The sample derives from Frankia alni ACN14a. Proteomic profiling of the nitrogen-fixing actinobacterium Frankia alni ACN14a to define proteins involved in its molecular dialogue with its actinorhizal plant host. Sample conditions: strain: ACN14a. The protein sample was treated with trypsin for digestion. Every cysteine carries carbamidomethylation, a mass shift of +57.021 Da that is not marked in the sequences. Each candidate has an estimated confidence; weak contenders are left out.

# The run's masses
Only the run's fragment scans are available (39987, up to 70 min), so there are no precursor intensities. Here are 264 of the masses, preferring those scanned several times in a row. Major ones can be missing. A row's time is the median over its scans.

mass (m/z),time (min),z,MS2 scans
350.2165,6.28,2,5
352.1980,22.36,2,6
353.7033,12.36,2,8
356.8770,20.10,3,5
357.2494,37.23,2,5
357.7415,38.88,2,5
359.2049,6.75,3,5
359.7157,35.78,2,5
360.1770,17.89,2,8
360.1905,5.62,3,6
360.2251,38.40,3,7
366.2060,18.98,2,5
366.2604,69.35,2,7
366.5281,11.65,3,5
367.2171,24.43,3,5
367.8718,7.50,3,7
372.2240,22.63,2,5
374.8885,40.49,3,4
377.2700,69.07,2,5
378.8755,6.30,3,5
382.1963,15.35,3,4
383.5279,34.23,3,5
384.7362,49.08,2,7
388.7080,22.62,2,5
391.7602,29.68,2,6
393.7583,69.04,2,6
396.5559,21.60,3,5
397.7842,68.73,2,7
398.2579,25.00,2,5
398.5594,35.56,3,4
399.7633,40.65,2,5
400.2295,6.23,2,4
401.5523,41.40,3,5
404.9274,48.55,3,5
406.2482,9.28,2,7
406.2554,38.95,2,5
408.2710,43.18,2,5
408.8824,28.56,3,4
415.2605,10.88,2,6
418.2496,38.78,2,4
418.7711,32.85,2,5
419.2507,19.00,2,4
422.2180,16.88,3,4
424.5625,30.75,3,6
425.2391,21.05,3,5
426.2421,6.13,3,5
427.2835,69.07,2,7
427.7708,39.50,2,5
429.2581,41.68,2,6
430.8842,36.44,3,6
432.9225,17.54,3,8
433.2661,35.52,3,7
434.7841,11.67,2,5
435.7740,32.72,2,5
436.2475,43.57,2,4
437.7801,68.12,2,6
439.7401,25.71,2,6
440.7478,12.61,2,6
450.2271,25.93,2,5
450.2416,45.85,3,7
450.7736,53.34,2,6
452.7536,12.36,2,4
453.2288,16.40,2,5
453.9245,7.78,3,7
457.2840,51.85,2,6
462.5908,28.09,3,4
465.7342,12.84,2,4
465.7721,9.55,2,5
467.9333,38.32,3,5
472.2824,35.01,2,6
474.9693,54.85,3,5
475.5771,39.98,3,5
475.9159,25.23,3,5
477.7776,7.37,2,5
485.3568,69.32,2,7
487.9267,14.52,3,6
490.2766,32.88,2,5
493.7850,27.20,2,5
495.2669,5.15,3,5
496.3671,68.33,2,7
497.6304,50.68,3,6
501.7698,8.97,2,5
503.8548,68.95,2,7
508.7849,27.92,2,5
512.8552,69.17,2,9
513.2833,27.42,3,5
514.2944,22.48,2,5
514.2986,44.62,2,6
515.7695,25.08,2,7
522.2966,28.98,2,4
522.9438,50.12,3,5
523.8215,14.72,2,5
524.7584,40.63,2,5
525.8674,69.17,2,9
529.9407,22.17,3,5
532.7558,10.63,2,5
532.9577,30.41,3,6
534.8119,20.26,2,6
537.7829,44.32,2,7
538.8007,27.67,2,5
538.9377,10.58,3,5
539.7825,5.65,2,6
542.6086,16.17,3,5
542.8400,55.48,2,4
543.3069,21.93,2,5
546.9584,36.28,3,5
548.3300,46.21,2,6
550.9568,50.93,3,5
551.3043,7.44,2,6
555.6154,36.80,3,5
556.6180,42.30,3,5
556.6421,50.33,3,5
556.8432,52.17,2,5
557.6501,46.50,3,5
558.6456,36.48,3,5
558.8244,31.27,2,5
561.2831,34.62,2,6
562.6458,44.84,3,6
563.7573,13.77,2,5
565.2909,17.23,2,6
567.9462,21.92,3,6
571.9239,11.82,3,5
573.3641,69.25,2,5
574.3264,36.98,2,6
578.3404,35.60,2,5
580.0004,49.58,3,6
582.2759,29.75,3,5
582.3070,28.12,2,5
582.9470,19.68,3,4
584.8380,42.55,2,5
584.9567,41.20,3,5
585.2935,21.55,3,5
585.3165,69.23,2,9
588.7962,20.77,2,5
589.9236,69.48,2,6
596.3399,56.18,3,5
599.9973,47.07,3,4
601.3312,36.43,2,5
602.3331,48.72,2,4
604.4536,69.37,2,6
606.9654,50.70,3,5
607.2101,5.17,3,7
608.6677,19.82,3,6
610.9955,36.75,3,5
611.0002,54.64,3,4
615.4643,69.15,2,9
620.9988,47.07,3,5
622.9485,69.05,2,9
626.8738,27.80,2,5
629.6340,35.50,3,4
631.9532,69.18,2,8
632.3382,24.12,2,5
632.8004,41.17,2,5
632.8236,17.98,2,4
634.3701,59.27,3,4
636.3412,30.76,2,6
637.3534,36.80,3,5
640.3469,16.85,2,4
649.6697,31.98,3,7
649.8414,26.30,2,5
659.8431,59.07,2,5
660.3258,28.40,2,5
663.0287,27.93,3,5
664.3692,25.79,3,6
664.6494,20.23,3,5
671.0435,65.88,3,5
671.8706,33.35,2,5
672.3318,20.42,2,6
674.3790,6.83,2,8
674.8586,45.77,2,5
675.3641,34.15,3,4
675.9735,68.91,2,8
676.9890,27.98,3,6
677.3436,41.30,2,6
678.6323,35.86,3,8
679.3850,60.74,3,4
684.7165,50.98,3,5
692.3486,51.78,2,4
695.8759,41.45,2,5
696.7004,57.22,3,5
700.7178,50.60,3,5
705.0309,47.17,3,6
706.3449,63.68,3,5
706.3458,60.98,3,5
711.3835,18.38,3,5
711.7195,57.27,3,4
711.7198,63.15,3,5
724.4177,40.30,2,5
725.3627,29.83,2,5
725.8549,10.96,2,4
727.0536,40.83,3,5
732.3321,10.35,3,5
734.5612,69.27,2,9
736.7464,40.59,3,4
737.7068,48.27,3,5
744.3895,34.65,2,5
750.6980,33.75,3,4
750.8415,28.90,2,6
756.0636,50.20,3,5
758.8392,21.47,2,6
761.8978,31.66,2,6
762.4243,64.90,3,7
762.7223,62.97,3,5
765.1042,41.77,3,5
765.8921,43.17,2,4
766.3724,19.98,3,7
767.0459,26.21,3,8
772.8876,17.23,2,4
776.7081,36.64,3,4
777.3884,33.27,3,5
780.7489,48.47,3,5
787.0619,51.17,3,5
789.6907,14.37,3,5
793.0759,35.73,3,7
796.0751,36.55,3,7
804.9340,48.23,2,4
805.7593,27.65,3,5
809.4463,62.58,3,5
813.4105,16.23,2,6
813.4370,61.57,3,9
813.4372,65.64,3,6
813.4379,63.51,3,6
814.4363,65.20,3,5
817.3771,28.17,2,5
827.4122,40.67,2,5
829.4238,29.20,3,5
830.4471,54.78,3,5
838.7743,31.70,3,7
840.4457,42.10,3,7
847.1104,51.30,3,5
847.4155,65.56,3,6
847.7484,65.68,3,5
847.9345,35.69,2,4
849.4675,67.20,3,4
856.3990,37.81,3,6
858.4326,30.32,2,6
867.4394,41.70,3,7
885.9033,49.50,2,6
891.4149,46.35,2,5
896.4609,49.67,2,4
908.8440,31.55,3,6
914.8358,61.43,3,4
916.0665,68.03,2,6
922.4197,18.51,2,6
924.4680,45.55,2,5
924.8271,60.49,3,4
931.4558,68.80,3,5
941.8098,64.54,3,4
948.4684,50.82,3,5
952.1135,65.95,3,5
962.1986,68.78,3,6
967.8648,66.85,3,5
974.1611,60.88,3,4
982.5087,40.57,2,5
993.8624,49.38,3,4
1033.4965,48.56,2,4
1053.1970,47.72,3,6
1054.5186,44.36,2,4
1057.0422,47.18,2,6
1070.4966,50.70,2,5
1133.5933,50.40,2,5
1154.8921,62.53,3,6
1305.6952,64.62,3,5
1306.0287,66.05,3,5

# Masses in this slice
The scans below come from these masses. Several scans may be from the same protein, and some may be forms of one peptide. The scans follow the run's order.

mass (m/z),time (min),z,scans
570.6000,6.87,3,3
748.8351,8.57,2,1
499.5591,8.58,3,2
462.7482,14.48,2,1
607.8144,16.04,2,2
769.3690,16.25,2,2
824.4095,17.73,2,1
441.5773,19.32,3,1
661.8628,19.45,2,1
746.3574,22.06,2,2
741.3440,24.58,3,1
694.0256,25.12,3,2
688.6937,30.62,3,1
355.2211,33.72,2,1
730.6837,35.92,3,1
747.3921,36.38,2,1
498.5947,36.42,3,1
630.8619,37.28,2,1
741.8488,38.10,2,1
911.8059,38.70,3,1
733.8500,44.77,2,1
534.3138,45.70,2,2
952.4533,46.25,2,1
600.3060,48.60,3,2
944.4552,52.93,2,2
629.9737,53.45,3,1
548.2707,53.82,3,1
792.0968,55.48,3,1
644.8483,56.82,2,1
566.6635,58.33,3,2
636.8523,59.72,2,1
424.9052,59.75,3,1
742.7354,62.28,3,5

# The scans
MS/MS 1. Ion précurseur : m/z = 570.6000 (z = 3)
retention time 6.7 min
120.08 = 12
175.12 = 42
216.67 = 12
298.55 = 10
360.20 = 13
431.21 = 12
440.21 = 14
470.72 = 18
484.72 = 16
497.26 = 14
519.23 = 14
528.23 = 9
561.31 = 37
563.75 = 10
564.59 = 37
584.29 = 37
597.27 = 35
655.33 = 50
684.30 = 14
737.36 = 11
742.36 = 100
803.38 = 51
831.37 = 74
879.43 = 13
Rank 1: GRGNPDSFHSASHGAGR, 0.99
Protein: 3'-phosphate/5'-hydroxy nucleic acid ligase (FRAAL4283, Q0RHU8)
What each peak is:
  120.08 imm. F
  175.12 y1
  360.20 y4
  431.21 y9-H2O^2
  440.21 y9^2
  484.72 b9^2
  497.26 y5
  519.23 b10-H2O^2
  528.23 b10^2
  563.75 b11^2
  564.59 parent-H2O^3
  584.29 y6
  597.27 b6
  655.33 y7
  684.30 b7
  742.36 y8
  831.37 b8

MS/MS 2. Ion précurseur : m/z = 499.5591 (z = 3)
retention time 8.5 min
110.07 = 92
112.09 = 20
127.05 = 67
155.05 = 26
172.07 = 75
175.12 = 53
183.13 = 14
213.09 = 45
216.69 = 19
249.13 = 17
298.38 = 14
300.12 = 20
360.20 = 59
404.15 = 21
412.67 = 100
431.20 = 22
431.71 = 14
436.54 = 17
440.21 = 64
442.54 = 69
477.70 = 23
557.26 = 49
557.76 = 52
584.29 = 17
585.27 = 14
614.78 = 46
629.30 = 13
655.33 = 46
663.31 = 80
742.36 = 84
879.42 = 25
Compared with scan 1, the neutral mass is about 213.12 Da lighter. The peaks in common include that scan's y1, y4, y6, y7, y8 and y9^2.
Rank 1: GNPDSFHSASHGAGR, 0.99
Protein: 3'-phosphate/5'-hydroxy nucleic acid ligase (FRAAL4283, Q0RHU8)
What each peak is:
  110.07 imm. H
  112.09 imm. R-NH3
  155.05 b2-NH3
  172.07 b2
  175.12 y1
  213.09 int(PD)
  249.13 y5^2
  300.12 int(PDS)
  360.20 y4
  412.67 b8-H2O^2
  431.20 y9-H2O^2
  440.21 y9^2
  442.54 y13^3
  557.26 y11^2
  557.76 y11^2 M+1
  584.29 y6
  614.78 y12^2
  655.33 y7
  663.31 y13^2
  742.36 y8
  879.42 y9

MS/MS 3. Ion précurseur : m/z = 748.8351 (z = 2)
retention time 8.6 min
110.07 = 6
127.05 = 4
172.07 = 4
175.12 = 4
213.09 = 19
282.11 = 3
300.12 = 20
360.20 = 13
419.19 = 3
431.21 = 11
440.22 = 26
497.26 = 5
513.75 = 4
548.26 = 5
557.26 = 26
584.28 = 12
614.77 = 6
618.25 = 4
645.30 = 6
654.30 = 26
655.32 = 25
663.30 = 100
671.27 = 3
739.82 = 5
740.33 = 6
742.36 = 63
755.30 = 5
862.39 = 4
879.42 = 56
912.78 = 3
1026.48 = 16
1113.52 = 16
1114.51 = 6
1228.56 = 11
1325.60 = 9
The same neutral mass as scan 2, at another charge and at about the same time. Shared peaks include scan 2's y6, y7, y8, y9, y9^2, y11^2, y12^2 and y13^2.
Rank 1: GNPDSFHSASHGAGR, 0.99
Protein: 3'-phosphate/5'-hydroxy nucleic acid ligase (FRAAL4283, Q0RHU8)
What each peak is:
  110.07 imm. H
  172.07 b2
  175.12 y1
  213.09 int(PD)
  282.11 int(PDS-H2O)
  300.12 int(PDS)
  360.20 y4
  431.21 y9-H2O^2
  440.22 y9^2
  497.26 y5
  513.75 y10^2
  548.26 y11-H2O^2
  557.26 y11^2
  584.28 y6
  614.77 y12^2
  618.25 b6
  654.30 y13-H2O^2
  655.32 y7
  663.30 y13^2
  739.82 parent-H2O^2
  740.33 parent-NH3^2
  742.36 y8
  755.30 b7
  862.39 y9-NH3
  879.42 y9
  1026.48 y10
  1113.52 y11
  1228.56 y12
  1325.60 y13

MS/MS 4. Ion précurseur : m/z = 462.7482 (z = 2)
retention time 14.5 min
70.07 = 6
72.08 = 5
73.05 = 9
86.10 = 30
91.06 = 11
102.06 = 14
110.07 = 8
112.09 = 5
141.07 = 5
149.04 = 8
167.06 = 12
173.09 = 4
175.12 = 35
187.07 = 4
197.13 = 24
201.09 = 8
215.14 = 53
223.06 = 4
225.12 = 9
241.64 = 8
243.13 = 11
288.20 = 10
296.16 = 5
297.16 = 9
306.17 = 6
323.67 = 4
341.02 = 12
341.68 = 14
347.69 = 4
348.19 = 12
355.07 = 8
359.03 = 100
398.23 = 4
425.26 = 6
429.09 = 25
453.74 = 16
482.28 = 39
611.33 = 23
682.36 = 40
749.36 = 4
Rank 1: ELAEGHIR, 0.99
Protein: 3'-phosphate/5'-hydroxy nucleic acid ligase (FRAAL4283, Q0RHU8)
What each peak is:
  86.10 imm. L/I
  102.06 a1
  110.07 imm. H
  112.09 imm. R-NH3
  173.09 int(AE-CO)
  175.12 y1
  187.07 int(EG)
  201.09 int(AE)
  215.14 a2
  225.12 b2-H2O
  241.64 y4^2
  243.13 b2
  288.20 y2
  296.16 b3-H2O
  297.16 y5-H2O^2
  306.17 y5^2
  341.68 y6^2
  398.23 y7^2
  425.26 y3
  453.74 parent-H2O^2
  482.28 y4
  611.33 y5
  682.36 y6

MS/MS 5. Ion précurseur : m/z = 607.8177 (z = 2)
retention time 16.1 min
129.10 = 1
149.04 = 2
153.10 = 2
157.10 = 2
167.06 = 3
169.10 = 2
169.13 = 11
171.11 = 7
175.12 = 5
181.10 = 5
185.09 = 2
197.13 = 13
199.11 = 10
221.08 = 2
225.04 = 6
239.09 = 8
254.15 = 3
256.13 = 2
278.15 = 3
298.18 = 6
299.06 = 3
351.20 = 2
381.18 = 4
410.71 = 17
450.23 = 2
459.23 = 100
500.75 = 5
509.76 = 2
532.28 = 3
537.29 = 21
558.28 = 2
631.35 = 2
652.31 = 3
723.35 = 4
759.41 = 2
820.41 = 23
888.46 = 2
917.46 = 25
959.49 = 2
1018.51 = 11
Rank 1: VPTPPADGPHAR, 0.99
Protein: 3'-phosphate/5'-hydroxy nucleic acid ligase (FRAAL4283, Q0RHU8)
What each peak is:
  169.10 int(PA)
  169.13 a2
  171.11 int(PT-CO)
  175.12 y1
  181.10 int(PT-H2O)
  197.13 b2
  199.11 int(PT)
  298.18 b3
  381.18 int(PPAD)
  410.71 y8^2
  450.23 y9-H2O^2
  459.23 y9^2
  500.75 y10-H2O^2
  509.76 y10^2
  537.29 y5
  558.28 y11^2
  652.31 y6
  723.35 y7
  820.41 y8
  917.46 y9
  1018.51 y10
Probable co-eluting peptide: SPAAEQVAASQR, 2+, precursor 607.81. Ions: b2 185.09, b3 256.13, y5 532.28, y6 631.35, y7 759.41, y8 888.46, y9 959.49

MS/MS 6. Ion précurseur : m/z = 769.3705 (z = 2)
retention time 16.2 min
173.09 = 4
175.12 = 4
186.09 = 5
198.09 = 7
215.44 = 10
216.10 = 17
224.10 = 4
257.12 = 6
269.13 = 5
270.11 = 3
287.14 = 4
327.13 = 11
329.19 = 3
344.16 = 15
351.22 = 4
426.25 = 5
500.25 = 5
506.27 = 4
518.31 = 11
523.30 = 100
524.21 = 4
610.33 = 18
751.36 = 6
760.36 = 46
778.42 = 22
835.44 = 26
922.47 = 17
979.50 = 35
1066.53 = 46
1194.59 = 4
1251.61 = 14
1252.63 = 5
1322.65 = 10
Rank 1: not identified

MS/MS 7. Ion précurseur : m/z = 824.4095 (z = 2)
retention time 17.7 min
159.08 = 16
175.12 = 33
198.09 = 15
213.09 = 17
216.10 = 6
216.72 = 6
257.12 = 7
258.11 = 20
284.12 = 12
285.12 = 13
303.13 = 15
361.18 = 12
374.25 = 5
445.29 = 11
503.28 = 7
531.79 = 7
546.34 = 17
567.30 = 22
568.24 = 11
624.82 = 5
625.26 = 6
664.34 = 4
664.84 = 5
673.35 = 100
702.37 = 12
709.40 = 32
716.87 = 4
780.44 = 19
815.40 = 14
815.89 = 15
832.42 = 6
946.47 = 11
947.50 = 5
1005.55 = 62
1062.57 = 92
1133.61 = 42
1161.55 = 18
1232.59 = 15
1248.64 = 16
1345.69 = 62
Rank 1: GTGSPDAGPQAYTAAKR, 0.99
Protein: Dehydrogenase (FRAAL0356, Q0RTR6)
What each peak is:
  159.08 b2
  175.12 y1
  198.09 b3-H2O
  213.09 int(PD)
  216.10 b3
  284.12 int(PDA)
  285.12 b4-H2O
  303.13 b4
  374.25 y3
  445.29 y4
  503.28 y9^2
  531.79 y10^2
  546.34 y5
  567.30 y11^2
  568.24 b7-H2O
  624.82 y12^2
  625.26 b8-H2O
  664.34 y13-H2O^2
  664.84 y13-NH3^2
  673.35 y13^2
  709.40 y6
  716.87 y14^2
  780.44 y7
  815.40 parent-H2O^2
  815.89 parent-NH3^2
  1005.55 y9
  1062.57 y10
  1133.61 y11
  1248.64 y12
  1345.69 y13

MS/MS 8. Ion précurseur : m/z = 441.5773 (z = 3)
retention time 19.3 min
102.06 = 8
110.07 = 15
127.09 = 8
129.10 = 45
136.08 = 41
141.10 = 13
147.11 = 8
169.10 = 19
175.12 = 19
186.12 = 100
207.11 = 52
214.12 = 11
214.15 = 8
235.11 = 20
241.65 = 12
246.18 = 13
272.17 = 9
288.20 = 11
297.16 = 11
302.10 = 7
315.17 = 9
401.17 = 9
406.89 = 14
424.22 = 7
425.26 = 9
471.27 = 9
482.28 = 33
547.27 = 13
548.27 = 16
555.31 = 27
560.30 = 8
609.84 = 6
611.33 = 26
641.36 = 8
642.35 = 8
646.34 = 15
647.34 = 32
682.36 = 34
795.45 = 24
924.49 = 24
Compared with scan 4, the neutral mass is about 398.23 Da heavier. Recurring here: that scan's y1, y2, y3, y4, y4^2, y5 and y6. Moved by the same mass: scan 4's b2 to 641.36 (b6 here).
Rank 1: NVGKELAEGHIR, 0.99
Protein: 3'-phosphate/5'-hydroxy nucleic acid ligase (FRAAL4283, Q0RHU8)
What each peak is:
  102.06 imm. E
  110.07 imm. H
  175.12 y1
  186.12 a2
  214.12 b2
  241.65 y4^2
  288.20 y2
  297.16 y5-H2O^2
  315.17 int(GKE)
  425.26 y3
  482.28 y4
  555.31 y10^2
  611.33 y5
  641.36 b6
  682.36 y6
  795.45 y7
  924.49 y8

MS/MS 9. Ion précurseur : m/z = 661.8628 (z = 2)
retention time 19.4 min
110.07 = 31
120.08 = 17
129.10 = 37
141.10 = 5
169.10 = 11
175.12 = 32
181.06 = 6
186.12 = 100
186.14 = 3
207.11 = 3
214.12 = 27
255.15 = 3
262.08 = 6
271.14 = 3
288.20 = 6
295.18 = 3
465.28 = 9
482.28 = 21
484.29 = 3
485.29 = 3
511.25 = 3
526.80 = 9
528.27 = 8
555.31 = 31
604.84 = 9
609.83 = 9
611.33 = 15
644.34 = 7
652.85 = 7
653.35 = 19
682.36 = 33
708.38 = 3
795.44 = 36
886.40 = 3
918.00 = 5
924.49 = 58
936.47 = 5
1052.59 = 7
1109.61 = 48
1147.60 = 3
Same neutral mass as scan 8, in a different charge state and at about the same time. The peaks in common include scan 8's y1, y2, y4, y5, y6, y7, y8 and y10^2.
Rank 1: NVGKELAEGHIR, 0.99
Protein: 3'-phosphate/5'-hydroxy nucleic acid ligase (FRAAL4283, Q0RHU8)
What each peak is:
  110.07 imm. H
  175.12 y1
  186.12 a2
  214.12 b2
  271.14 b3
  288.20 y2
  482.28 y4
  511.25 b5-NH3
  526.80 y9^2
  528.27 b5
  555.31 y10^2
  604.84 y11^2
  611.33 y5
  653.35 parent-NH3^2
  682.36 y6
  795.44 y7
  924.49 y8
  1052.59 y9
  1109.61 y10

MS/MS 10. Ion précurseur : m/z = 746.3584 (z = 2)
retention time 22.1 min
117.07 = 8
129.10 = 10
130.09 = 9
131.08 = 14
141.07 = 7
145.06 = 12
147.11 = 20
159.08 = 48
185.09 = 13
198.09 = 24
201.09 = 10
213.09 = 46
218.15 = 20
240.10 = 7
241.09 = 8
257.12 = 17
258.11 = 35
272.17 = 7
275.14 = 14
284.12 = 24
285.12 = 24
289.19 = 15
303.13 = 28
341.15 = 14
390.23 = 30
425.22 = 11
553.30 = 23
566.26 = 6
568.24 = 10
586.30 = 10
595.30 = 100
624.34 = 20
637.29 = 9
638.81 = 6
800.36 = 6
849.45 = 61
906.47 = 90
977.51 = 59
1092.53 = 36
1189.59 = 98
Against scan 7, the neutral mass is about 156.10 Da lighter. Shared peaks include scan 7's b2 and b4. Moved by the same mass: scan 7's y3 to 218.15 (y2 here), y4 to 289.19 (y3 here), y5 to 390.23 (y4 here), y6 to 553.30 (y5 here), y7 to 624.34 (y6 here).
Rank 1: GTGSPDAGPQAYTAAK, 0.99
Protein: Dehydrogenase (FRAAL0356, Q0RTR6)
What each peak is:
  117.07 int(GS-CO)
  129.10 y1-H2O
  130.09 y1-NH3
  131.08 a2
  141.07 b2-H2O
  145.06 int(GS)
  147.11 y1
  159.08 b2
  185.09 int(SP)
  198.09 b3-H2O
  213.09 int(PD)
  218.15 y2
  275.14 a4
  284.12 int(PDA)
  285.12 b4-H2O
  289.19 y3
  303.13 b4
  341.15 int(PDAG)
  390.23 y4
  425.22 y8^2
  553.30 y5
  566.26 int(PDAGPQ)
  568.24 b7-H2O
  595.30 y12^2
  624.34 y6
  638.81 y13^2
  849.45 y8
  906.47 y9
  977.51 y10
  1092.53 y11
  1189.59 y12

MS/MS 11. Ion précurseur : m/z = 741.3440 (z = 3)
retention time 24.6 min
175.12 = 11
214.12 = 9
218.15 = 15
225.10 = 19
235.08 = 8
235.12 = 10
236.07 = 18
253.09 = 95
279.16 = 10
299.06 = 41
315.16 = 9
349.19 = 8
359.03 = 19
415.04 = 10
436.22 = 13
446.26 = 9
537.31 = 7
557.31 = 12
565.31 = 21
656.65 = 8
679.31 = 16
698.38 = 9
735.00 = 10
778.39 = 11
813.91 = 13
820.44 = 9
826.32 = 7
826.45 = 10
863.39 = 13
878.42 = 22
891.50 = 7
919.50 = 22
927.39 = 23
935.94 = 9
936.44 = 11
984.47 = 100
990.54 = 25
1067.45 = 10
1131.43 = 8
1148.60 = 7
Rank 1: VNTIHPTGVATGM(ox)TM(ox)NESMAK, 0.99
Protein: Dehydrogenase (FRAAL0356, Q0RTR6)
What each peak is:
  214.12 b2
  218.15 y2
  315.16 b3
  349.19 y3
  436.22 y4
  537.31 a5
  565.31 b5
  679.31 y6
  820.44 b8
  863.39 y8-CH4SO
  891.50 a9
  919.50 b9
  927.39 y8
  990.54 b10
  1067.45 y10-CH4SO
  1131.43 y10
  1148.60 b12

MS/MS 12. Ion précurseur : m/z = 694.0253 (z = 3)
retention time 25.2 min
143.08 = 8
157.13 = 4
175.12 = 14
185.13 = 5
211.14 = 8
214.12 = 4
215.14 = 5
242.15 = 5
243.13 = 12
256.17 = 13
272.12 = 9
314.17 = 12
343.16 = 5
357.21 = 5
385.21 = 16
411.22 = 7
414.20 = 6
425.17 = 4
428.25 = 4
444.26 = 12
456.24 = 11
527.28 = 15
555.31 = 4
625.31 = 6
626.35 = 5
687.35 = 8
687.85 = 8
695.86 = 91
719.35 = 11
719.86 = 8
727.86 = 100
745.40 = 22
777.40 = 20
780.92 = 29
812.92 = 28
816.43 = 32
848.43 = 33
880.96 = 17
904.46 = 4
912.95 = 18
Rank 1: AALEAAVPVGM(ox)TSHREPTAR, 0.90
Protein: 3'-phosphate/5'-hydroxy nucleic acid ligase (FRAAL4283, Q0RHU8)
What each peak is:
  143.08 b2
  157.13 int(AL-CO)
  175.12 y1
  185.13 int(AL)
  214.12 y4-NH3^2
  215.14 int(LE-CO)
  242.15 int(AAV)
  243.13 int(LE)
  256.17 b3
  272.12 int(EAA)
  314.17 int(ALE)
  357.21 a4
  385.21 b4
  428.25 a5
  444.26 y4
  456.24 b5
  527.28 b6
  626.35 b7
  695.86 y13-CH4SO^2
  719.35 y13-NH3^2
  727.86 y13^2
  745.40 y14-CH4SO^2
  777.40 y14^2
  780.92 y15-CH4SO^2
  812.92 y15^2
  816.43 y16-CH4SO^2
  848.43 y16^2
  880.96 y17-CH4SO^2
  912.95 y17^2

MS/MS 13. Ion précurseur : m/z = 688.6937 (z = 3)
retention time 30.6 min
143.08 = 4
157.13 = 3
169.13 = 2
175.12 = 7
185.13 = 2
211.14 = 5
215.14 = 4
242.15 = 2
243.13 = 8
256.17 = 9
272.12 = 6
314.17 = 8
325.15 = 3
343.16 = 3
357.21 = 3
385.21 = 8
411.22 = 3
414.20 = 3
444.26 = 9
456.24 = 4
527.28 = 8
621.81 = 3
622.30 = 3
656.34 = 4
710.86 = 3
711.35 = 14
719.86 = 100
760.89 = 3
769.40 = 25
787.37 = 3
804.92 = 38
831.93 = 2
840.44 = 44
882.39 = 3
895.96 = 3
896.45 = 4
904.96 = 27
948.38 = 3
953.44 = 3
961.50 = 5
Relative to scan 12, this peptide measures about 15.99 Da lighter. The peaks in common include scan 12's b2, b3, b4, b5, b6, y1 and y4. Shifted by that mass, divided by the ion's charge: that scan's y13^2 to 719.86, y14^2 to 769.40, y15^2 to 804.92, y16^2 to 840.44, y17^2 to 904.96.
Rank 1: AALEAAVPVGMTSHREPTAR, 0.90
Protein: 3'-phosphate/5'-hydroxy nucleic acid ligase (FRAAL4283, Q0RHU8)
What each peak is:
  143.08 b2
  157.13 int(AL-CO)
  175.12 y1
  185.13 int(AL)
  215.14 int(LE-CO)
  242.15 int(AAV)
  243.13 int(LE)
  256.17 b3
  272.12 int(EAA)
  314.17 int(ALE)
  357.21 a4
  385.21 b4
  444.26 y4
  456.24 b5
  527.28 b6
  621.81 y11^2
  710.86 y13-H2O^2
  711.35 y13-NH3^2
  719.86 y13^2
  760.89 y14-NH3^2
  769.40 y14^2
  804.92 y15^2
  831.93 y16-NH3^2
  840.44 y16^2
  895.96 y17-H2O^2
  896.45 y17-H2O^2 M+1
  904.96 y17^2
  961.50 y18^2

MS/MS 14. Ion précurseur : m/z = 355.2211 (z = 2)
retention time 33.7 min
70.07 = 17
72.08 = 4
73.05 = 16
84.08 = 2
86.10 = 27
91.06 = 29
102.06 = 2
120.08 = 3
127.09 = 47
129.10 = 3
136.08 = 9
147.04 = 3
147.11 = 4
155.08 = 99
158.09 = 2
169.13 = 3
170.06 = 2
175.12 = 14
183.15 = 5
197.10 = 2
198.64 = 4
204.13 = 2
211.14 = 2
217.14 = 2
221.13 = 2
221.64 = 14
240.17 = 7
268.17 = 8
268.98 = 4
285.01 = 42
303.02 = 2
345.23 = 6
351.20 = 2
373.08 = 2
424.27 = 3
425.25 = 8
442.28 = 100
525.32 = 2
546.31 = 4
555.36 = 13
Rank 1: GPLPGLR, 0.98
Protein: 3'-phosphate/5'-hydroxy nucleic acid ligase (FRAAL4283, Q0RHU8)
What each peak is:
  70.07 imm. P
  86.10 imm. L/I
  127.09 a2
  155.08 b2
  158.09 y1-NH3
  175.12 y1
  183.15 int(PL-CO)
  211.14 int(PL)
  221.64 y4^2
  240.17 a3
  268.17 b3
  345.23 y3
  424.27 y4-H2O
  425.25 y4-NH3
  442.28 y4
  555.36 y5

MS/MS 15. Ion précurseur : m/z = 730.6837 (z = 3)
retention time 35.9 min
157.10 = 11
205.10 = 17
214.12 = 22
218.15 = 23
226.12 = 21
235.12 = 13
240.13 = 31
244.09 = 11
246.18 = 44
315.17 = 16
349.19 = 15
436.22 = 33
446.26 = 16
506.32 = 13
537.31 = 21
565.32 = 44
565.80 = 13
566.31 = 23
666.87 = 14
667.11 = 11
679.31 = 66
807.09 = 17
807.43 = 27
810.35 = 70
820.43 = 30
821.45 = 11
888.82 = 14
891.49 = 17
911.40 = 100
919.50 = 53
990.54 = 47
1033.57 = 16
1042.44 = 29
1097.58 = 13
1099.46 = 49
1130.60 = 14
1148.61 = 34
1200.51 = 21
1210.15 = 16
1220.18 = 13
Against scan 11, this peptide measures about 31.98 Da lighter. Shared peaks include scan 11's b8, b9, b10, b12, y2, y3, y4 and y6. Shifted by that mass: scan 11's y10 to 1099.46.
Rank 1: VNTIHPTGVATGMTMNESMAK, 0.99
Protein: Dehydrogenase (FRAAL0356, Q0RTR6)
What each peak is:
  157.10 int(GV)
  214.12 b2
  218.15 y2
  235.12 int(HP)
  244.09 int(NE)
  315.17 b3
  349.19 y3
  436.22 y4
  565.80 b12-H2O^2
  679.31 y6
  810.35 y7
  820.43 b8
  911.40 y8
  919.50 b9
  990.54 b10
  1042.44 y9
  1099.46 y10
  1130.60 b12-H2O
  1148.61 b12
  1200.51 y11

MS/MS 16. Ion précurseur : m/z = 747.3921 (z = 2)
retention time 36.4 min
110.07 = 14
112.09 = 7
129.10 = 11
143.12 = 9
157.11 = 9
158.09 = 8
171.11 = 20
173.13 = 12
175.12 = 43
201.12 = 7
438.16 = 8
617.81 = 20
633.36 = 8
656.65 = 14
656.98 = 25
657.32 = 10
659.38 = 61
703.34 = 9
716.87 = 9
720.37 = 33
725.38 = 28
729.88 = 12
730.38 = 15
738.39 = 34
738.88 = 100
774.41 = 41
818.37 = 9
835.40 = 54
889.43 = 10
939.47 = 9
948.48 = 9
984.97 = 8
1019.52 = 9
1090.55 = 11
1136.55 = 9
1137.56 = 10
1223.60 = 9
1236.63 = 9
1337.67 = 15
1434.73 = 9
Rank 1: RTFTVDDLAAQTR, 0.99
Protein: 3'-phosphate/5'-hydroxy nucleic acid ligase (FRAAL4283, Q0RHU8)
What each peak is:
  112.09 imm. R-NH3
  157.11 y1-H2O
  158.09 y1-NH3
  173.13 int(TV-CO)
  175.12 y1
  201.12 int(TV)
  659.38 y6
  703.34 b6-NH3
  720.37 b6
  738.39 parent-H2O^2
  738.88 parent-NH3^2
  774.41 y7
  818.37 b7-NH3
  835.40 b7
  889.43 y8
  948.48 b8
  1019.52 b9
  1090.55 b10
  1236.63 y11
  1337.67 y12

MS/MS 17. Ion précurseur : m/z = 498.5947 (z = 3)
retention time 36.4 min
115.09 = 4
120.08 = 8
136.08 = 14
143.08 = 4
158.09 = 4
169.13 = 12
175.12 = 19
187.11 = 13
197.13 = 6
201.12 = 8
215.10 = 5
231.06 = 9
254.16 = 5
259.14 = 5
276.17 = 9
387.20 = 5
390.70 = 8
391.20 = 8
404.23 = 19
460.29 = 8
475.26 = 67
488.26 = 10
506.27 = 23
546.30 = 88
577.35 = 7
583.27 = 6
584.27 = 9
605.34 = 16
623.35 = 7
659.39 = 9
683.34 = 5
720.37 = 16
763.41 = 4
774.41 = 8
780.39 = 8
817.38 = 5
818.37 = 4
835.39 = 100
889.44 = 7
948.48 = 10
Same neutral mass as scan 16, at another charge and at about the same time. Shared peaks include that scan's b6, b7, b8, y1, y6, y7 and y8.
Rank 1: RTFTVDDLAAQTR, 0.99
Protein: 3'-phosphate/5'-hydroxy nucleic acid ligase (FRAAL4283, Q0RHU8)
What each peak is:
  115.09 int(AA-CO)
  120.08 imm. F
  143.08 int(AA)
  158.09 y1-NH3
  175.12 y1
  187.11 int(VD-CO)
  201.12 int(TV)
  215.10 int(VD)
  231.06 int(DD)
  259.14 y2-NH3
  276.17 y2
  387.20 y3-NH3
  404.23 y3
  475.26 y4
  488.26 b4-H2O
  506.27 b4
  546.30 y5
  577.35 a5
  605.34 b5
  659.39 y6
  720.37 b6
  774.41 y7
  817.38 b7-H2O
  818.37 b7-NH3
  835.39 b7
  889.44 y8
  948.48 b8

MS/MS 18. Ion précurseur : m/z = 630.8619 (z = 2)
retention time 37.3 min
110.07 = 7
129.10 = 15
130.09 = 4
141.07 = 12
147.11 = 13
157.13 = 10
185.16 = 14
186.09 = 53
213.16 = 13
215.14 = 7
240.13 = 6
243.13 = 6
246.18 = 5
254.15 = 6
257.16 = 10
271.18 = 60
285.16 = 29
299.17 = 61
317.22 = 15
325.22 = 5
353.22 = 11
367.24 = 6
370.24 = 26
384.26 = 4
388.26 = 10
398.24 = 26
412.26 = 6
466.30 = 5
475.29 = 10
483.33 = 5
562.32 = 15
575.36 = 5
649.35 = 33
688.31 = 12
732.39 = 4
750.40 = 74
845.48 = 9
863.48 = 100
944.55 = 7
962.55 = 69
Rank 1: GGAIVLTSSSAGLK, 0.99
Protein: Dehydrogenase (FRAAL0356, Q0RTR6)
What each peak is:
  129.10 y1-H2O
  130.09 y1-NH3
  147.11 y1
  185.16 int(IV-CO)
  186.09 b3
  213.16 int(IV)
  215.14 int(LT)
  271.18 a4
  299.17 b4
  317.22 y3
  370.24 y4-H2O
  388.26 y4
  398.24 b5
  475.29 y5
  562.32 y6
  649.35 y7
  732.39 y8-H2O
  750.40 y8
  845.48 y9-H2O
  863.48 y9
  944.55 y10-H2O
  962.55 y10

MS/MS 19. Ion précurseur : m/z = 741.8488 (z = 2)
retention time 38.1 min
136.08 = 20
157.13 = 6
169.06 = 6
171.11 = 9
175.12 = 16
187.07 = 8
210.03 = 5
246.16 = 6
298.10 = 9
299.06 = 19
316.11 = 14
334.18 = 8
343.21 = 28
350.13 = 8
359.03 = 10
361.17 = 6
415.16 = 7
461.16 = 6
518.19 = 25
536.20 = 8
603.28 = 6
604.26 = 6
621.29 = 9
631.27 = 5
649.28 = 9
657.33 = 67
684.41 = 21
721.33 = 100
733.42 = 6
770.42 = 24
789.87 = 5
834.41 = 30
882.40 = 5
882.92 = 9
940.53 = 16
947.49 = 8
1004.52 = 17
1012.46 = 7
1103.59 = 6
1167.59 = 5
Rank 1: EGEYGIIPGSM(ox)GTR, 0.99
Protein: 3'-phosphate/5'-hydroxy nucleic acid ligase (FRAAL4283, Q0RHU8)
What each peak is:
  136.08 imm. Y
  169.06 b2-H2O
  171.11 int(GI)
  175.12 y1
  187.07 b2
  298.10 b3-H2O
  316.11 b3
  334.18 int(YGI)
  350.13 int(GEY)
  361.17 y7^2
  461.16 b4-H2O
  518.19 b5-H2O
  536.20 b5
  621.29 a6
  631.27 b6-H2O
  649.28 b6
  657.33 y7-CH4SO
  721.33 y7
  770.42 y8-CH4SO
  834.41 y8
  940.53 y10-CH4SO
  947.49 y9
  1004.52 y10
  1103.59 y11-CH4SO
  1167.59 y11

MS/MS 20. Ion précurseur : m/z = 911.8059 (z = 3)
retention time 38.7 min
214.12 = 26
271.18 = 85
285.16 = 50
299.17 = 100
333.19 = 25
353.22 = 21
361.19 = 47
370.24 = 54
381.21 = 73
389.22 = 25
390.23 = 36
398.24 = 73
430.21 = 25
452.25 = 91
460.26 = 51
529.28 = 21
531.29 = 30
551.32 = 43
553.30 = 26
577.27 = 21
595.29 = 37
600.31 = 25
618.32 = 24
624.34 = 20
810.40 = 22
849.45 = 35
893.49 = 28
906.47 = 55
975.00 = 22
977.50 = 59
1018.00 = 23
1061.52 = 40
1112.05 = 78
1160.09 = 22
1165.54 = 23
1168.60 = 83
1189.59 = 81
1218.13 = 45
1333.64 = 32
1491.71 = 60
Compared with scan 10, the neutral mass is about 1241.69 Da heavier. Recurring here: scan 10's y4, y5, y6, y8, y9, y10, y12 and y12^2.
Rank 1: GGAIVLTSSSAGLKGTGSPDAGPQAYTAAK, 0.99
Protein: Dehydrogenase (FRAAL0356, Q0RTR6)
What each peak is:
  271.18 y3-H2O
  299.17 b4
  370.24 a5
  390.23 y4
  398.24 b5
  553.30 y5
  595.29 y12^2
  624.34 y6
  810.40 y17^2
  849.45 y8
  906.47 y9
  977.50 y10
  1018.00 y22^2
  1061.52 y23^2
  1112.05 y24^2
  1168.60 y25^2
  1189.59 y12
  1218.13 y26^2
  1333.64 y14
  1491.71 y16

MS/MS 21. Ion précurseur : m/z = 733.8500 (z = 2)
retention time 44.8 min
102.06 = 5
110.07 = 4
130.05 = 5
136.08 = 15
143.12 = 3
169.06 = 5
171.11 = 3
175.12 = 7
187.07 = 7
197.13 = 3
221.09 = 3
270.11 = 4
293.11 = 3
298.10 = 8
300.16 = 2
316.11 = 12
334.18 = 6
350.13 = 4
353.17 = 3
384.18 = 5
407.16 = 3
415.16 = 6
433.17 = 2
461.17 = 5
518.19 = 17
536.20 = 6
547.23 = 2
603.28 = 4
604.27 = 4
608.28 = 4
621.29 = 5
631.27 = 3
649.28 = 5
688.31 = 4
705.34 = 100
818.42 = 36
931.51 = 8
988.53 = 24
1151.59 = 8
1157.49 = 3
Compared with scan 19, the neutral mass is about 16.00 Da lighter. Shared peaks include scan 19's b2, b3, b5, b6 and y1. Moved by the same mass, divided by the ion's charge: that scan's y7 to 705.34, y7^2 to 353.17, y8 to 818.42, y9 to 931.51, y10 to 988.53.
Rank 1: EGEYGIIPGSMGTR, 0.99
Protein: 3'-phosphate/5'-hydroxy nucleic acid ligase (FRAAL4283, Q0RHU8)
What each peak is:
  102.06 a1
  136.08 imm. Y
  143.12 int(GI-CO)
  169.06 b2-H2O
  171.11 int(GI)
  175.12 y1
  187.07 b2
  221.09 int(YG)
  293.11 int(EY)
  298.10 b3-H2O
  316.11 b3
  334.18 int(YGI)
  350.13 int(GEY)
  353.17 y7^2
  407.16 int(GEYG)
  461.17 b4-H2O
  518.19 b5-H2O
  536.20 b5
  608.28 y6
  621.29 a6
  631.27 b6-H2O
  649.28 b6
  688.31 y7-NH3
  705.34 y7
  818.42 y8
  931.51 y9
  988.53 y10
  1151.59 y11

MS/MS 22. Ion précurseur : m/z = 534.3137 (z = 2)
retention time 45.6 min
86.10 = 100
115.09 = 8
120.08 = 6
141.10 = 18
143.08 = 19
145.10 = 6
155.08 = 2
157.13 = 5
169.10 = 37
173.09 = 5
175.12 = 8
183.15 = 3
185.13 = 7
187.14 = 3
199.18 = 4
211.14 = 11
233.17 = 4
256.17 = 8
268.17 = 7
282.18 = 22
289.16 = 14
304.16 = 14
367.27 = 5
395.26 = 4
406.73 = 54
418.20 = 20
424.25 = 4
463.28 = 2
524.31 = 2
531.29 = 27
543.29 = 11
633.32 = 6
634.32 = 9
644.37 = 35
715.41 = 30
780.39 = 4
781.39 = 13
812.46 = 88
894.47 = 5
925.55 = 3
Rank 1: AALPALIEGGR, 0.99
Protein: Dehydrogenase (FRAAL0356, Q0RTR6)
What each peak is:
  86.10 imm. L/I
  115.09 a2
  141.10 int(PA-CO)
  143.08 b2
  157.13 int(AL-CO)
  169.10 int(PA)
  175.12 y1
  183.15 int(LP-CO)
  185.13 int(AL)
  211.14 int(LP)
  256.17 b3
  282.18 int(ALP)
  289.16 y3
  395.26 int(LPAL)
  406.73 y8^2
  418.20 y4
  424.25 b5
  463.28 y9^2
  531.29 y5
  644.37 y6
  715.41 y7
  812.46 y8
  925.55 y9

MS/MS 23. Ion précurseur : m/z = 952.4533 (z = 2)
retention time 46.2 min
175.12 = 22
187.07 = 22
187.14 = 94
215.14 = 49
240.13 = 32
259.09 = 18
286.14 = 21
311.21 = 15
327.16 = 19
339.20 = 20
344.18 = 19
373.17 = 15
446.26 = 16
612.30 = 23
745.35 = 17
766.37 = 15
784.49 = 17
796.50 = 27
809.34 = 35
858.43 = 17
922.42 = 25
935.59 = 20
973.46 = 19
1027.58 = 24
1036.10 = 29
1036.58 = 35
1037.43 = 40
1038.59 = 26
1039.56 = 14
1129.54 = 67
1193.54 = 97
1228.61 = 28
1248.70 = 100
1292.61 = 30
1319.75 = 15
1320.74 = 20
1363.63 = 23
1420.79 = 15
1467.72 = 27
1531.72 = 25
Rank 1: DAVSPAAVGVDIGCGM(ox)AAAR, 0.99
Protein: 3'-phosphate/5'-hydroxy nucleic acid ligase (FRAAL4283, Q0RHU8)
What each peak is:
  175.12 y1
  187.07 b2
  240.13 int(PAA)
  286.14 b3
  327.16 int(SPAA)
  339.20 int(PAAV)
  373.17 b4
  612.30 b7
  766.37 y16^2
  809.34 y8
  858.43 y9-CH4SO
  922.42 y9
  1037.43 y10
  1129.54 y12-CH4SO
  1193.54 y12
  1228.61 y13-CH4SO
  1292.61 y13
  1363.63 y14
  1467.72 y16-CH4SO
  1531.72 y16

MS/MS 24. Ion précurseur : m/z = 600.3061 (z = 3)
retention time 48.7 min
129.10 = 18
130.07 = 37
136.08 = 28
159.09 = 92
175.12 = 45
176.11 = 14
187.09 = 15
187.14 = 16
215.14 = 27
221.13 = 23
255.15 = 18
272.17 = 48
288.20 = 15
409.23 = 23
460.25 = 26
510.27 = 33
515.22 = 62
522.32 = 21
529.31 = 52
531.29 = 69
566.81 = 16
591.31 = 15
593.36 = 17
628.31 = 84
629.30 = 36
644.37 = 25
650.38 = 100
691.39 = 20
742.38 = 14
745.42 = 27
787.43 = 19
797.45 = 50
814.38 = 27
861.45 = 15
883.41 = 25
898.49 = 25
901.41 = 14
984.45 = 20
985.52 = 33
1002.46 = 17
Rank 1: RQDDLWSTFGALHPR, 0.99
Protein: 3'-phosphate/5'-hydroxy nucleic acid ligase (FRAAL4283, Q0RHU8)
What each peak is:
  159.09 imm. W
  175.12 y1
  255.15 y2-NH3
  272.17 y2
  409.23 y3
  515.22 b4
  522.32 y4
  593.36 y5
  628.31 b5
  650.38 y6
  797.45 y7
  814.38 b6
  883.41 b7-H2O
  898.49 y8
  901.41 b7
  984.45 b8-H2O
  985.52 y9
  1002.46 b8

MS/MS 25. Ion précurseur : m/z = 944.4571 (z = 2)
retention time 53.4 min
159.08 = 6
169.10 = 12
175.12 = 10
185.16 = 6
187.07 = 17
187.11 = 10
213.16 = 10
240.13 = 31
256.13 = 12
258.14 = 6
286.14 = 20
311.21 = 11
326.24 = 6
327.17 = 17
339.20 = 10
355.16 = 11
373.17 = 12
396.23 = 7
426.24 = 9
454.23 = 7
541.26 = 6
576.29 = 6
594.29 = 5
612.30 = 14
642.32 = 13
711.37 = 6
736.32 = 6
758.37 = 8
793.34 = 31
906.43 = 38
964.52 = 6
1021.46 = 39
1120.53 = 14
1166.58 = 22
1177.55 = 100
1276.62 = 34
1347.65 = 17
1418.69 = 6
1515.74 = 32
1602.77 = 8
Against scan 23, the neutral mass is about 15.99 Da lighter. Recurring here: scan 23's b2, b3, b4, b7 and y1. Shifted by that mass: that scan's y8 to 793.34, y9 to 906.43, y10 to 1021.46, y12 to 1177.55, y13 to 1276.62.
Rank 1: DAVSPAAVGVDIGCGMAAAR, 0.99
Protein: 3'-phosphate/5'-hydroxy nucleic acid ligase (FRAAL4283, Q0RHU8)
What each peak is:
  159.08 a2
  169.10 int(PA)
  175.12 y1
  187.07 b2
  187.11 int(VS)
  240.13 int(PAA)
  256.13 int(SPA)
  258.14 a3
  286.14 b3
  327.17 int(SPAA)
  339.20 int(PAAV)
  355.16 b4-H2O
  373.17 b4
  396.23 int(PAAVG)
  541.26 b6
  576.29 y6
  594.29 b7-H2O
  612.30 b7
  711.37 b8
  736.32 y7
  758.37 y16^2
  793.34 y8
  906.43 y9
  1021.46 y10
  1120.53 y11
  1177.55 y12
  1276.62 y13
  1347.65 y14
  1418.69 y15
  1515.74 y16
  1602.77 y17

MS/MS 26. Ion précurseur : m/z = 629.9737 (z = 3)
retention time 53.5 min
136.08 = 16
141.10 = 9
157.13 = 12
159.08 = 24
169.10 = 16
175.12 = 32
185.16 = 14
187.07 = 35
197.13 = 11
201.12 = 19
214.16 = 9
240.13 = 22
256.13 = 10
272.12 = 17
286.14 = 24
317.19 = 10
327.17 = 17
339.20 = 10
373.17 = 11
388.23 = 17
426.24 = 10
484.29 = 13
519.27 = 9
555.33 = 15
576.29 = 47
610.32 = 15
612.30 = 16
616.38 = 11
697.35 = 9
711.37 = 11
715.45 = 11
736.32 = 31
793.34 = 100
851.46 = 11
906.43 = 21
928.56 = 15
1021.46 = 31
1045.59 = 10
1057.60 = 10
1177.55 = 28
Same neutral mass as scan 25, in a different charge state and at about the same time. Shared peaks include that scan's b8, y1, y6, y7, y8, y9, y10 and y12.
Rank 1: DAVSPAAVGVDIGCGMAAAR, 0.99
Protein: 3'-phosphate/5'-hydroxy nucleic acid ligase (FRAAL4283, Q0RHU8)
What each peak is:
  141.10 int(PA-CO)
  159.08 a2
  169.10 int(PA)
  175.12 y1
  187.07 b2
  240.13 int(PAA)
  256.13 int(SPA)
  272.12 int(GVD)
  286.14 b3
  317.19 y3
  327.17 int(SPAA)
  339.20 int(PAAV)
  373.17 b4
  388.23 y4
  519.27 y5
  576.29 y6
  612.30 b7
  711.37 b8
  736.32 y7
  793.34 y8
  906.43 y9
  1021.46 y10
  1177.55 y12

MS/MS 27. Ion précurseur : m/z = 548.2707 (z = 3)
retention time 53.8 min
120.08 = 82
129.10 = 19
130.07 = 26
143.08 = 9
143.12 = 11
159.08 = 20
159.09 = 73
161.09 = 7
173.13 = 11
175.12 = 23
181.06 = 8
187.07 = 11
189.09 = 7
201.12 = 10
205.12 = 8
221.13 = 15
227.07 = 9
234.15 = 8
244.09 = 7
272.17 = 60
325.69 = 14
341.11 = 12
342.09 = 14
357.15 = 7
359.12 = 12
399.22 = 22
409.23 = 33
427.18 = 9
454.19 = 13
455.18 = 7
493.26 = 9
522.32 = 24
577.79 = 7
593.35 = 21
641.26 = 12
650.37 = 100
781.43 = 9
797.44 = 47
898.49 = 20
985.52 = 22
Relative to scan 24, the neutral mass is about 156.11 Da lighter. Recurring here: scan 24's y2, y3, y4, y5, y6, y7, y8 and y9. Shifted by that mass: that scan's b4 to 359.12 (b3 here).
Rank 1: QDDLWSTFGALHPR, 0.99
Protein: 3'-phosphate/5'-hydroxy nucleic acid ligase (FRAAL4283, Q0RHU8)
What each peak is:
  120.08 imm. F
  159.09 imm. W
  161.09 int(ST-CO)
  175.12 y1
  189.09 int(ST)
  205.12 y3^2
  227.07 b2-NH3
  244.09 b2
  272.17 y2
  325.69 y6^2
  341.11 b3-H2O
  342.09 b3-NH3
  359.12 b3
  399.22 y7^2
  409.23 y3
  454.19 b4-H2O
  455.18 b4-NH3
  493.26 y9^2
  522.32 y4
  577.79 y10-NH3^2
  593.35 y5
  641.26 b5-NH3
  650.37 y6
  797.44 y7
  898.49 y8
  985.52 y9

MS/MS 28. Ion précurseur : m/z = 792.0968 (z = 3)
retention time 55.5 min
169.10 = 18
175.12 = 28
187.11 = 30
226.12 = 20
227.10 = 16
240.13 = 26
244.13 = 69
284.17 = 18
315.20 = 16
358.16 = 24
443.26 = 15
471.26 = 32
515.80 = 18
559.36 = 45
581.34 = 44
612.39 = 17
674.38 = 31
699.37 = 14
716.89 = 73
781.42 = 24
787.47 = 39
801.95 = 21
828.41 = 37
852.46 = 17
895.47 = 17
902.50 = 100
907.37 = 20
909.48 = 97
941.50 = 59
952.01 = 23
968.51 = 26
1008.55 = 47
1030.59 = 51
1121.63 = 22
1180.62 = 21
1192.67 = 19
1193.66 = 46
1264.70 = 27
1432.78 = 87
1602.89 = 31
Rank 1: KDAGVLDEIPAAYKDIDTVLAR selected as M+1, 0.99
Protein: 3'-phosphate/5'-hydroxy nucleic acid ligase (FRAAL4283, Q0RHU8)
What each peak is:
  169.10 int(PA)
  175.12 y1
  226.12 b2-H2O
  227.10 b2-NH3
  240.13 int(PAA)
  244.13 b2
  358.16 int(LDE)
  443.26 a5
  471.26 b5
  515.80 y9^2
  559.36 y5
  674.38 y6
  699.37 b7
  716.89 y13^2
  787.47 y7
  828.41 b8
  895.47 y16^2
  902.50 y8
  941.50 b9
  952.01 y17^2
  1030.59 y9
  1180.62 b12
  1193.66 y10
  1264.70 y11
  1432.78 y13

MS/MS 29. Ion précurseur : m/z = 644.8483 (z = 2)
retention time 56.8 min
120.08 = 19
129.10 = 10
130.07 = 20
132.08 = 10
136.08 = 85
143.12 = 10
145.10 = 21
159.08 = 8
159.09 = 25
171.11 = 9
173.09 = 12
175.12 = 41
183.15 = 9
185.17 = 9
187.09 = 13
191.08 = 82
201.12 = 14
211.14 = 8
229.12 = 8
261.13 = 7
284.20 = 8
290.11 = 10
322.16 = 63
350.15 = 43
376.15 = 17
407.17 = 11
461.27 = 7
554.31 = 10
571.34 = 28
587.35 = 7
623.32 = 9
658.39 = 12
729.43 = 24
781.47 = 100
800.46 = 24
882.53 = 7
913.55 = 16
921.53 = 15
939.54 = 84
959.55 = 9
Rank 1: DLM(ox)LAAAVEALR, 0.95
Protein: 3'-phosphate/5'-hydroxy nucleic acid ligase (FRAAL4283, Q0RHU8)
What each peak is:
  175.12 y1
  201.12 a2
  229.12 b2
  376.15 b3
  587.35 y5
  658.39 y6
  729.43 y7
  800.46 y8
  913.55 y9

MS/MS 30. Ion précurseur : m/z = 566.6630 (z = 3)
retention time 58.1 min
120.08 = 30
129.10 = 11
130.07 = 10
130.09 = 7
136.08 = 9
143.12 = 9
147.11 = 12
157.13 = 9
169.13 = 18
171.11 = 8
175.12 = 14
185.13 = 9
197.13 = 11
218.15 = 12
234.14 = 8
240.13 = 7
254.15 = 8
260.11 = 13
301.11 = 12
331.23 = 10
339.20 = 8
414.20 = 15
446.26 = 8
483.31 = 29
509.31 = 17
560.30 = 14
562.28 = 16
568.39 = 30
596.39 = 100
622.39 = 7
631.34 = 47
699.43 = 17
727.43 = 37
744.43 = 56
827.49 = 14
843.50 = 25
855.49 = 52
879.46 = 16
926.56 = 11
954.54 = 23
Rank 1: RGLVGLMQVLANDLAK, 0.99
Protein: Dehydrogenase (FRAAL0356, Q0RTR6)
What each peak is:
  129.10 y1-H2O
  130.09 y1-NH3
  143.12 int(GL-CO)
  147.11 y1
  157.13 int(LA-CO)
  171.11 int(GL)
  185.13 int(LA)
  218.15 y2
  260.11 int(MQ)
  301.11 int(AND)
  331.23 y3
  414.20 int(LAND)
  446.26 y4
  483.31 b5
  560.30 y5
  568.39 a6
  596.39 b6
  631.34 y6
  699.43 a7
  727.43 b7
  744.43 y7
  827.49 a8
  843.50 y8
  855.49 b8

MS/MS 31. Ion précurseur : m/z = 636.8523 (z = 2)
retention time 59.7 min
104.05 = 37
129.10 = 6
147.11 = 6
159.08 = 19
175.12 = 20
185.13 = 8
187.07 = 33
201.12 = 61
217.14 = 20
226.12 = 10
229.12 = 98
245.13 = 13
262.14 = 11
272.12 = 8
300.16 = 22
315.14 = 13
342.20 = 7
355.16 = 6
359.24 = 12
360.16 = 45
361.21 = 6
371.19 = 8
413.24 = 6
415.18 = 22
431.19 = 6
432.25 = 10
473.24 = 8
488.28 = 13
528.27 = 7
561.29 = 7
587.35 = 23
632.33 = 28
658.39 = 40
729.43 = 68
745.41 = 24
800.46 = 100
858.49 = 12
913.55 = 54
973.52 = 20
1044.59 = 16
Relative to scan 29, this peptide measures about 15.99 Da lighter. Recurring here: that scan's b2, y1, y5, y6, y7, y8 and y9. Moved by the same mass: that scan's b3 to 360.16.
Rank 1: DLMLAAAVEALR, 0.99
Protein: 3'-phosphate/5'-hydroxy nucleic acid ligase (FRAAL4283, Q0RHU8)
What each peak is:
  104.05 imm. M
  175.12 y1
  185.13 int(LA)
  201.12 a2
  217.14 int(LM-CO)
  229.12 b2
  245.13 int(LM)
  359.24 y3
  360.16 b3
  371.19 int(AAVE)
  413.24 int(VEAL)
  473.24 b4
  488.28 y4
  587.35 y5
  658.39 y6
  729.43 y7
  800.46 y8
  913.55 y9
  1044.59 y10
Probable co-eluting peptide: DALDLIAEAVDK, 2+, precursor 636.84. Ions: y1 147.11, b2 187.07, y2 262.14, b3 300.16, y3 361.21, b4 415.18, y4 432.25, b5 528.27, y5 561.29, y6 632.33, y7 745.41, y8 858.49, y9 973.52

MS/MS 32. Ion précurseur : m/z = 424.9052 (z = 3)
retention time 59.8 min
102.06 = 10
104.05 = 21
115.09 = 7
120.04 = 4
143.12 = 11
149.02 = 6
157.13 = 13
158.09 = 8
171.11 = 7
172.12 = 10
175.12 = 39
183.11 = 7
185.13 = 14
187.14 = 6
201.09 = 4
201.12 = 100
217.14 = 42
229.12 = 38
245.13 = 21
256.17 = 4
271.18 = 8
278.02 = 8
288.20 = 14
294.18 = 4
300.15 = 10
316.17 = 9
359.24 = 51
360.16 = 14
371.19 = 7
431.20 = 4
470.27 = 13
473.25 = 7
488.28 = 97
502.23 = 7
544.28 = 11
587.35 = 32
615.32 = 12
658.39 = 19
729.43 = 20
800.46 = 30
The same neutral mass as scan 31, in a different charge state and at about the same time. Recurring here: that scan's b4, y1, y3, y4, y5, y6, y7 and y8.
Rank 1: DLMLAAAVEALR, 0.99
Protein: 3'-phosphate/5'-hydroxy nucleic acid ligase (FRAAL4283, Q0RHU8)
What each peak is:
  102.06 imm. E
  104.05 imm. M
  143.12 int(AV-CO)
  157.13 int(LA-CO)
  158.09 y1-NH3
  171.11 int(AV)
  175.12 y1
  185.13 int(LA)
  201.09 int(EA)
  201.12 a2
  217.14 int(LM-CO)
  229.12 b2
  245.13 int(LM)
  256.17 int(LAA)
  271.18 y2-NH3
  288.20 y2
  294.18 y5^2
  300.15 int(AVE)
  316.17 int(MLA)
  359.24 y3
  360.16 b3
  371.19 int(AAVE)
  470.27 y4-H2O
  473.25 b4
  488.28 y4
  544.28 b5
  587.35 y5
  615.32 b6
  658.39 y6
  729.43 y7
  800.46 y8

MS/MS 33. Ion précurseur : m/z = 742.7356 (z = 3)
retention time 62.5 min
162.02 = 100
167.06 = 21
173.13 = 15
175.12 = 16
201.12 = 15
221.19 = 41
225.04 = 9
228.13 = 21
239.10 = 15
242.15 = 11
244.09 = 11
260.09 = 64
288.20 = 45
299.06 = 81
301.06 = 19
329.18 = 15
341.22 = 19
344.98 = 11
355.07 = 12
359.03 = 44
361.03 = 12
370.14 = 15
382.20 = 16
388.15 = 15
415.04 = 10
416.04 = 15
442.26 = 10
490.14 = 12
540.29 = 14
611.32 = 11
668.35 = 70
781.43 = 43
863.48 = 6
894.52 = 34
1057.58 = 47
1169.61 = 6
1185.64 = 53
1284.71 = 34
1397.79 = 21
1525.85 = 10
Rank 1: unassigned

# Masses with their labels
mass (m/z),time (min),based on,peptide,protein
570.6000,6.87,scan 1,GRGNPDSFHSASHGAGR,3'-phosphate/5'-hydroxy nucleic acid ligase (Q0RHU8)
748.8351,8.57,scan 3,GNPDSFHSASHGAGR,3'-phosphate/5'-hydroxy nucleic acid ligase (Q0RHU8)
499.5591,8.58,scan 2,GNPDSFHSASHGAGR,3'-phosphate/5'-hydroxy nucleic acid ligase (Q0RHU8)
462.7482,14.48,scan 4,ELAEGHIR,3'-phosphate/5'-hydroxy nucleic acid ligase (Q0RHU8)
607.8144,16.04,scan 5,VPTPPADGPHAR,3'-phosphate/5'-hydroxy nucleic acid ligase (Q0RHU8)
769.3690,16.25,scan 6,no label,-
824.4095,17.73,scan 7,GTGSPDAGPQAYTAAKR,Dehydrogenase (Q0RTR6)
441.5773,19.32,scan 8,NVGKELAEGHIR,3'-phosphate/5'-hydroxy nucleic acid ligase (Q0RHU8)
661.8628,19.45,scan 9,NVGKELAEGHIR,3'-phosphate/5'-hydroxy nucleic acid ligase (Q0RHU8)
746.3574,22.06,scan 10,GTGSPDAGPQAYTAAK,Dehydrogenase (Q0RTR6)
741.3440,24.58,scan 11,VNTIHPTGVATGM(ox)TM(ox)NESMAK,Dehydrogenase (Q0RTR6)
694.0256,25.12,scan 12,AALEAAVPVGM(ox)TSHREPTAR,3'-phosphate/5'-hydroxy nucleic acid ligase (Q0RHU8)
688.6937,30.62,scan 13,AALEAAVPVGMTSHREPTAR,3'-phosphate/5'-hydroxy nucleic acid ligase (Q0RHU8)
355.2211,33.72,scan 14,GPLPGLR,3'-phosphate/5'-hydroxy nucleic acid ligase (Q0RHU8)
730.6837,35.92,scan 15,VNTIHPTGVATGMTMNESMAK,Dehydrogenase (Q0RTR6)
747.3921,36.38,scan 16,RTFTVDDLAAQTR,3'-phosphate/5'-hydroxy nucleic acid ligase (Q0RHU8)
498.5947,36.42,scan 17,RTFTVDDLAAQTR,3'-phosphate/5'-hydroxy nucleic acid ligase (Q0RHU8)
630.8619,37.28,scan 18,GGAIVLTSSSAGLK,Dehydrogenase (Q0RTR6)
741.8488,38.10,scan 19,EGEYGIIPGSM(ox)GTR,3'-phosphate/5'-hydroxy nucleic acid ligase (Q0RHU8)
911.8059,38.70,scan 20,GGAIVLTSSSAGLKGTGSPDAGPQAYTAAK,Dehydrogenase (Q0RTR6)
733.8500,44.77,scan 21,EGEYGIIPGSMGTR,3'-phosphate/5'-hydroxy nucleic acid ligase (Q0RHU8)
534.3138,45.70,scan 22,AALPALIEGGR,Dehydrogenase (Q0RTR6)
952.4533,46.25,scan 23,DAVSPAAVGVDIGCGM(ox)AAAR,3'-phosphate/5'-hydroxy nucleic acid ligase (Q0RHU8)
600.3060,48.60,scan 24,RQDDLWSTFGALHPR,3'-phosphate/5'-hydroxy nucleic acid ligase (Q0RHU8)
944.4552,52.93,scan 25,DAVSPAAVGVDIGCGMAAAR,3'-phosphate/5'-hydroxy nucleic acid ligase (Q0RHU8)
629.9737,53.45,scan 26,DAVSPAAVGVDIGCGMAAAR,3'-phosphate/5'-hydroxy nucleic acid ligase (Q0RHU8)
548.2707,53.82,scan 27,QDDLWSTFGALHPR,3'-phosphate/5'-hydroxy nucleic acid ligase (Q0RHU8)
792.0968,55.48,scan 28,KDAGVLDEIPAAYKDIDTVLAR selected as M+1,3'-phosphate/5'-hydroxy nucleic acid ligase (Q0RHU8)
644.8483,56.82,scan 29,DLM(ox)LAAAVEALR,3'-phosphate/5'-hydroxy nucleic acid ligase (Q0RHU8)
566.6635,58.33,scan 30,RGLVGLMQVLANDLAK,Dehydrogenase (Q0RTR6)
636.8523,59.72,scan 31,DLMLAAAVEALR,3'-phosphate/5'-hydroxy nucleic acid ligase (Q0RHU8)
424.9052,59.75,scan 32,DLMLAAAVEALR,3'-phosphate/5'-hydroxy nucleic acid ligase (Q0RHU8)
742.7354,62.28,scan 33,no label,-

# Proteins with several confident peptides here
- Scans 1, 2, 3, 4, 5, 8, 9, 12, 13, 14, 16, 17, 19, 21, 23, 24, 25, 26, 27, 28, 29, 31 and 32: 14 peptides of 3'-phosphate/5'-hydroxy nucleic acid ligase (FRAAL4283, Q0RHU8). These scans cover residues 66-85, 102-121, 124-138, 180-191, 236-266, 302-315, 321-337, 346-358 and 364-385 of its 404 residues.
- Scans 7, 10, 11, 15, 18, 20, 22 and 30: 7 peptides of Dehydrogenase (FRAAL0356, Q0RTR6). These scans cover residues 163-219 and 224-244 of its 299 residues.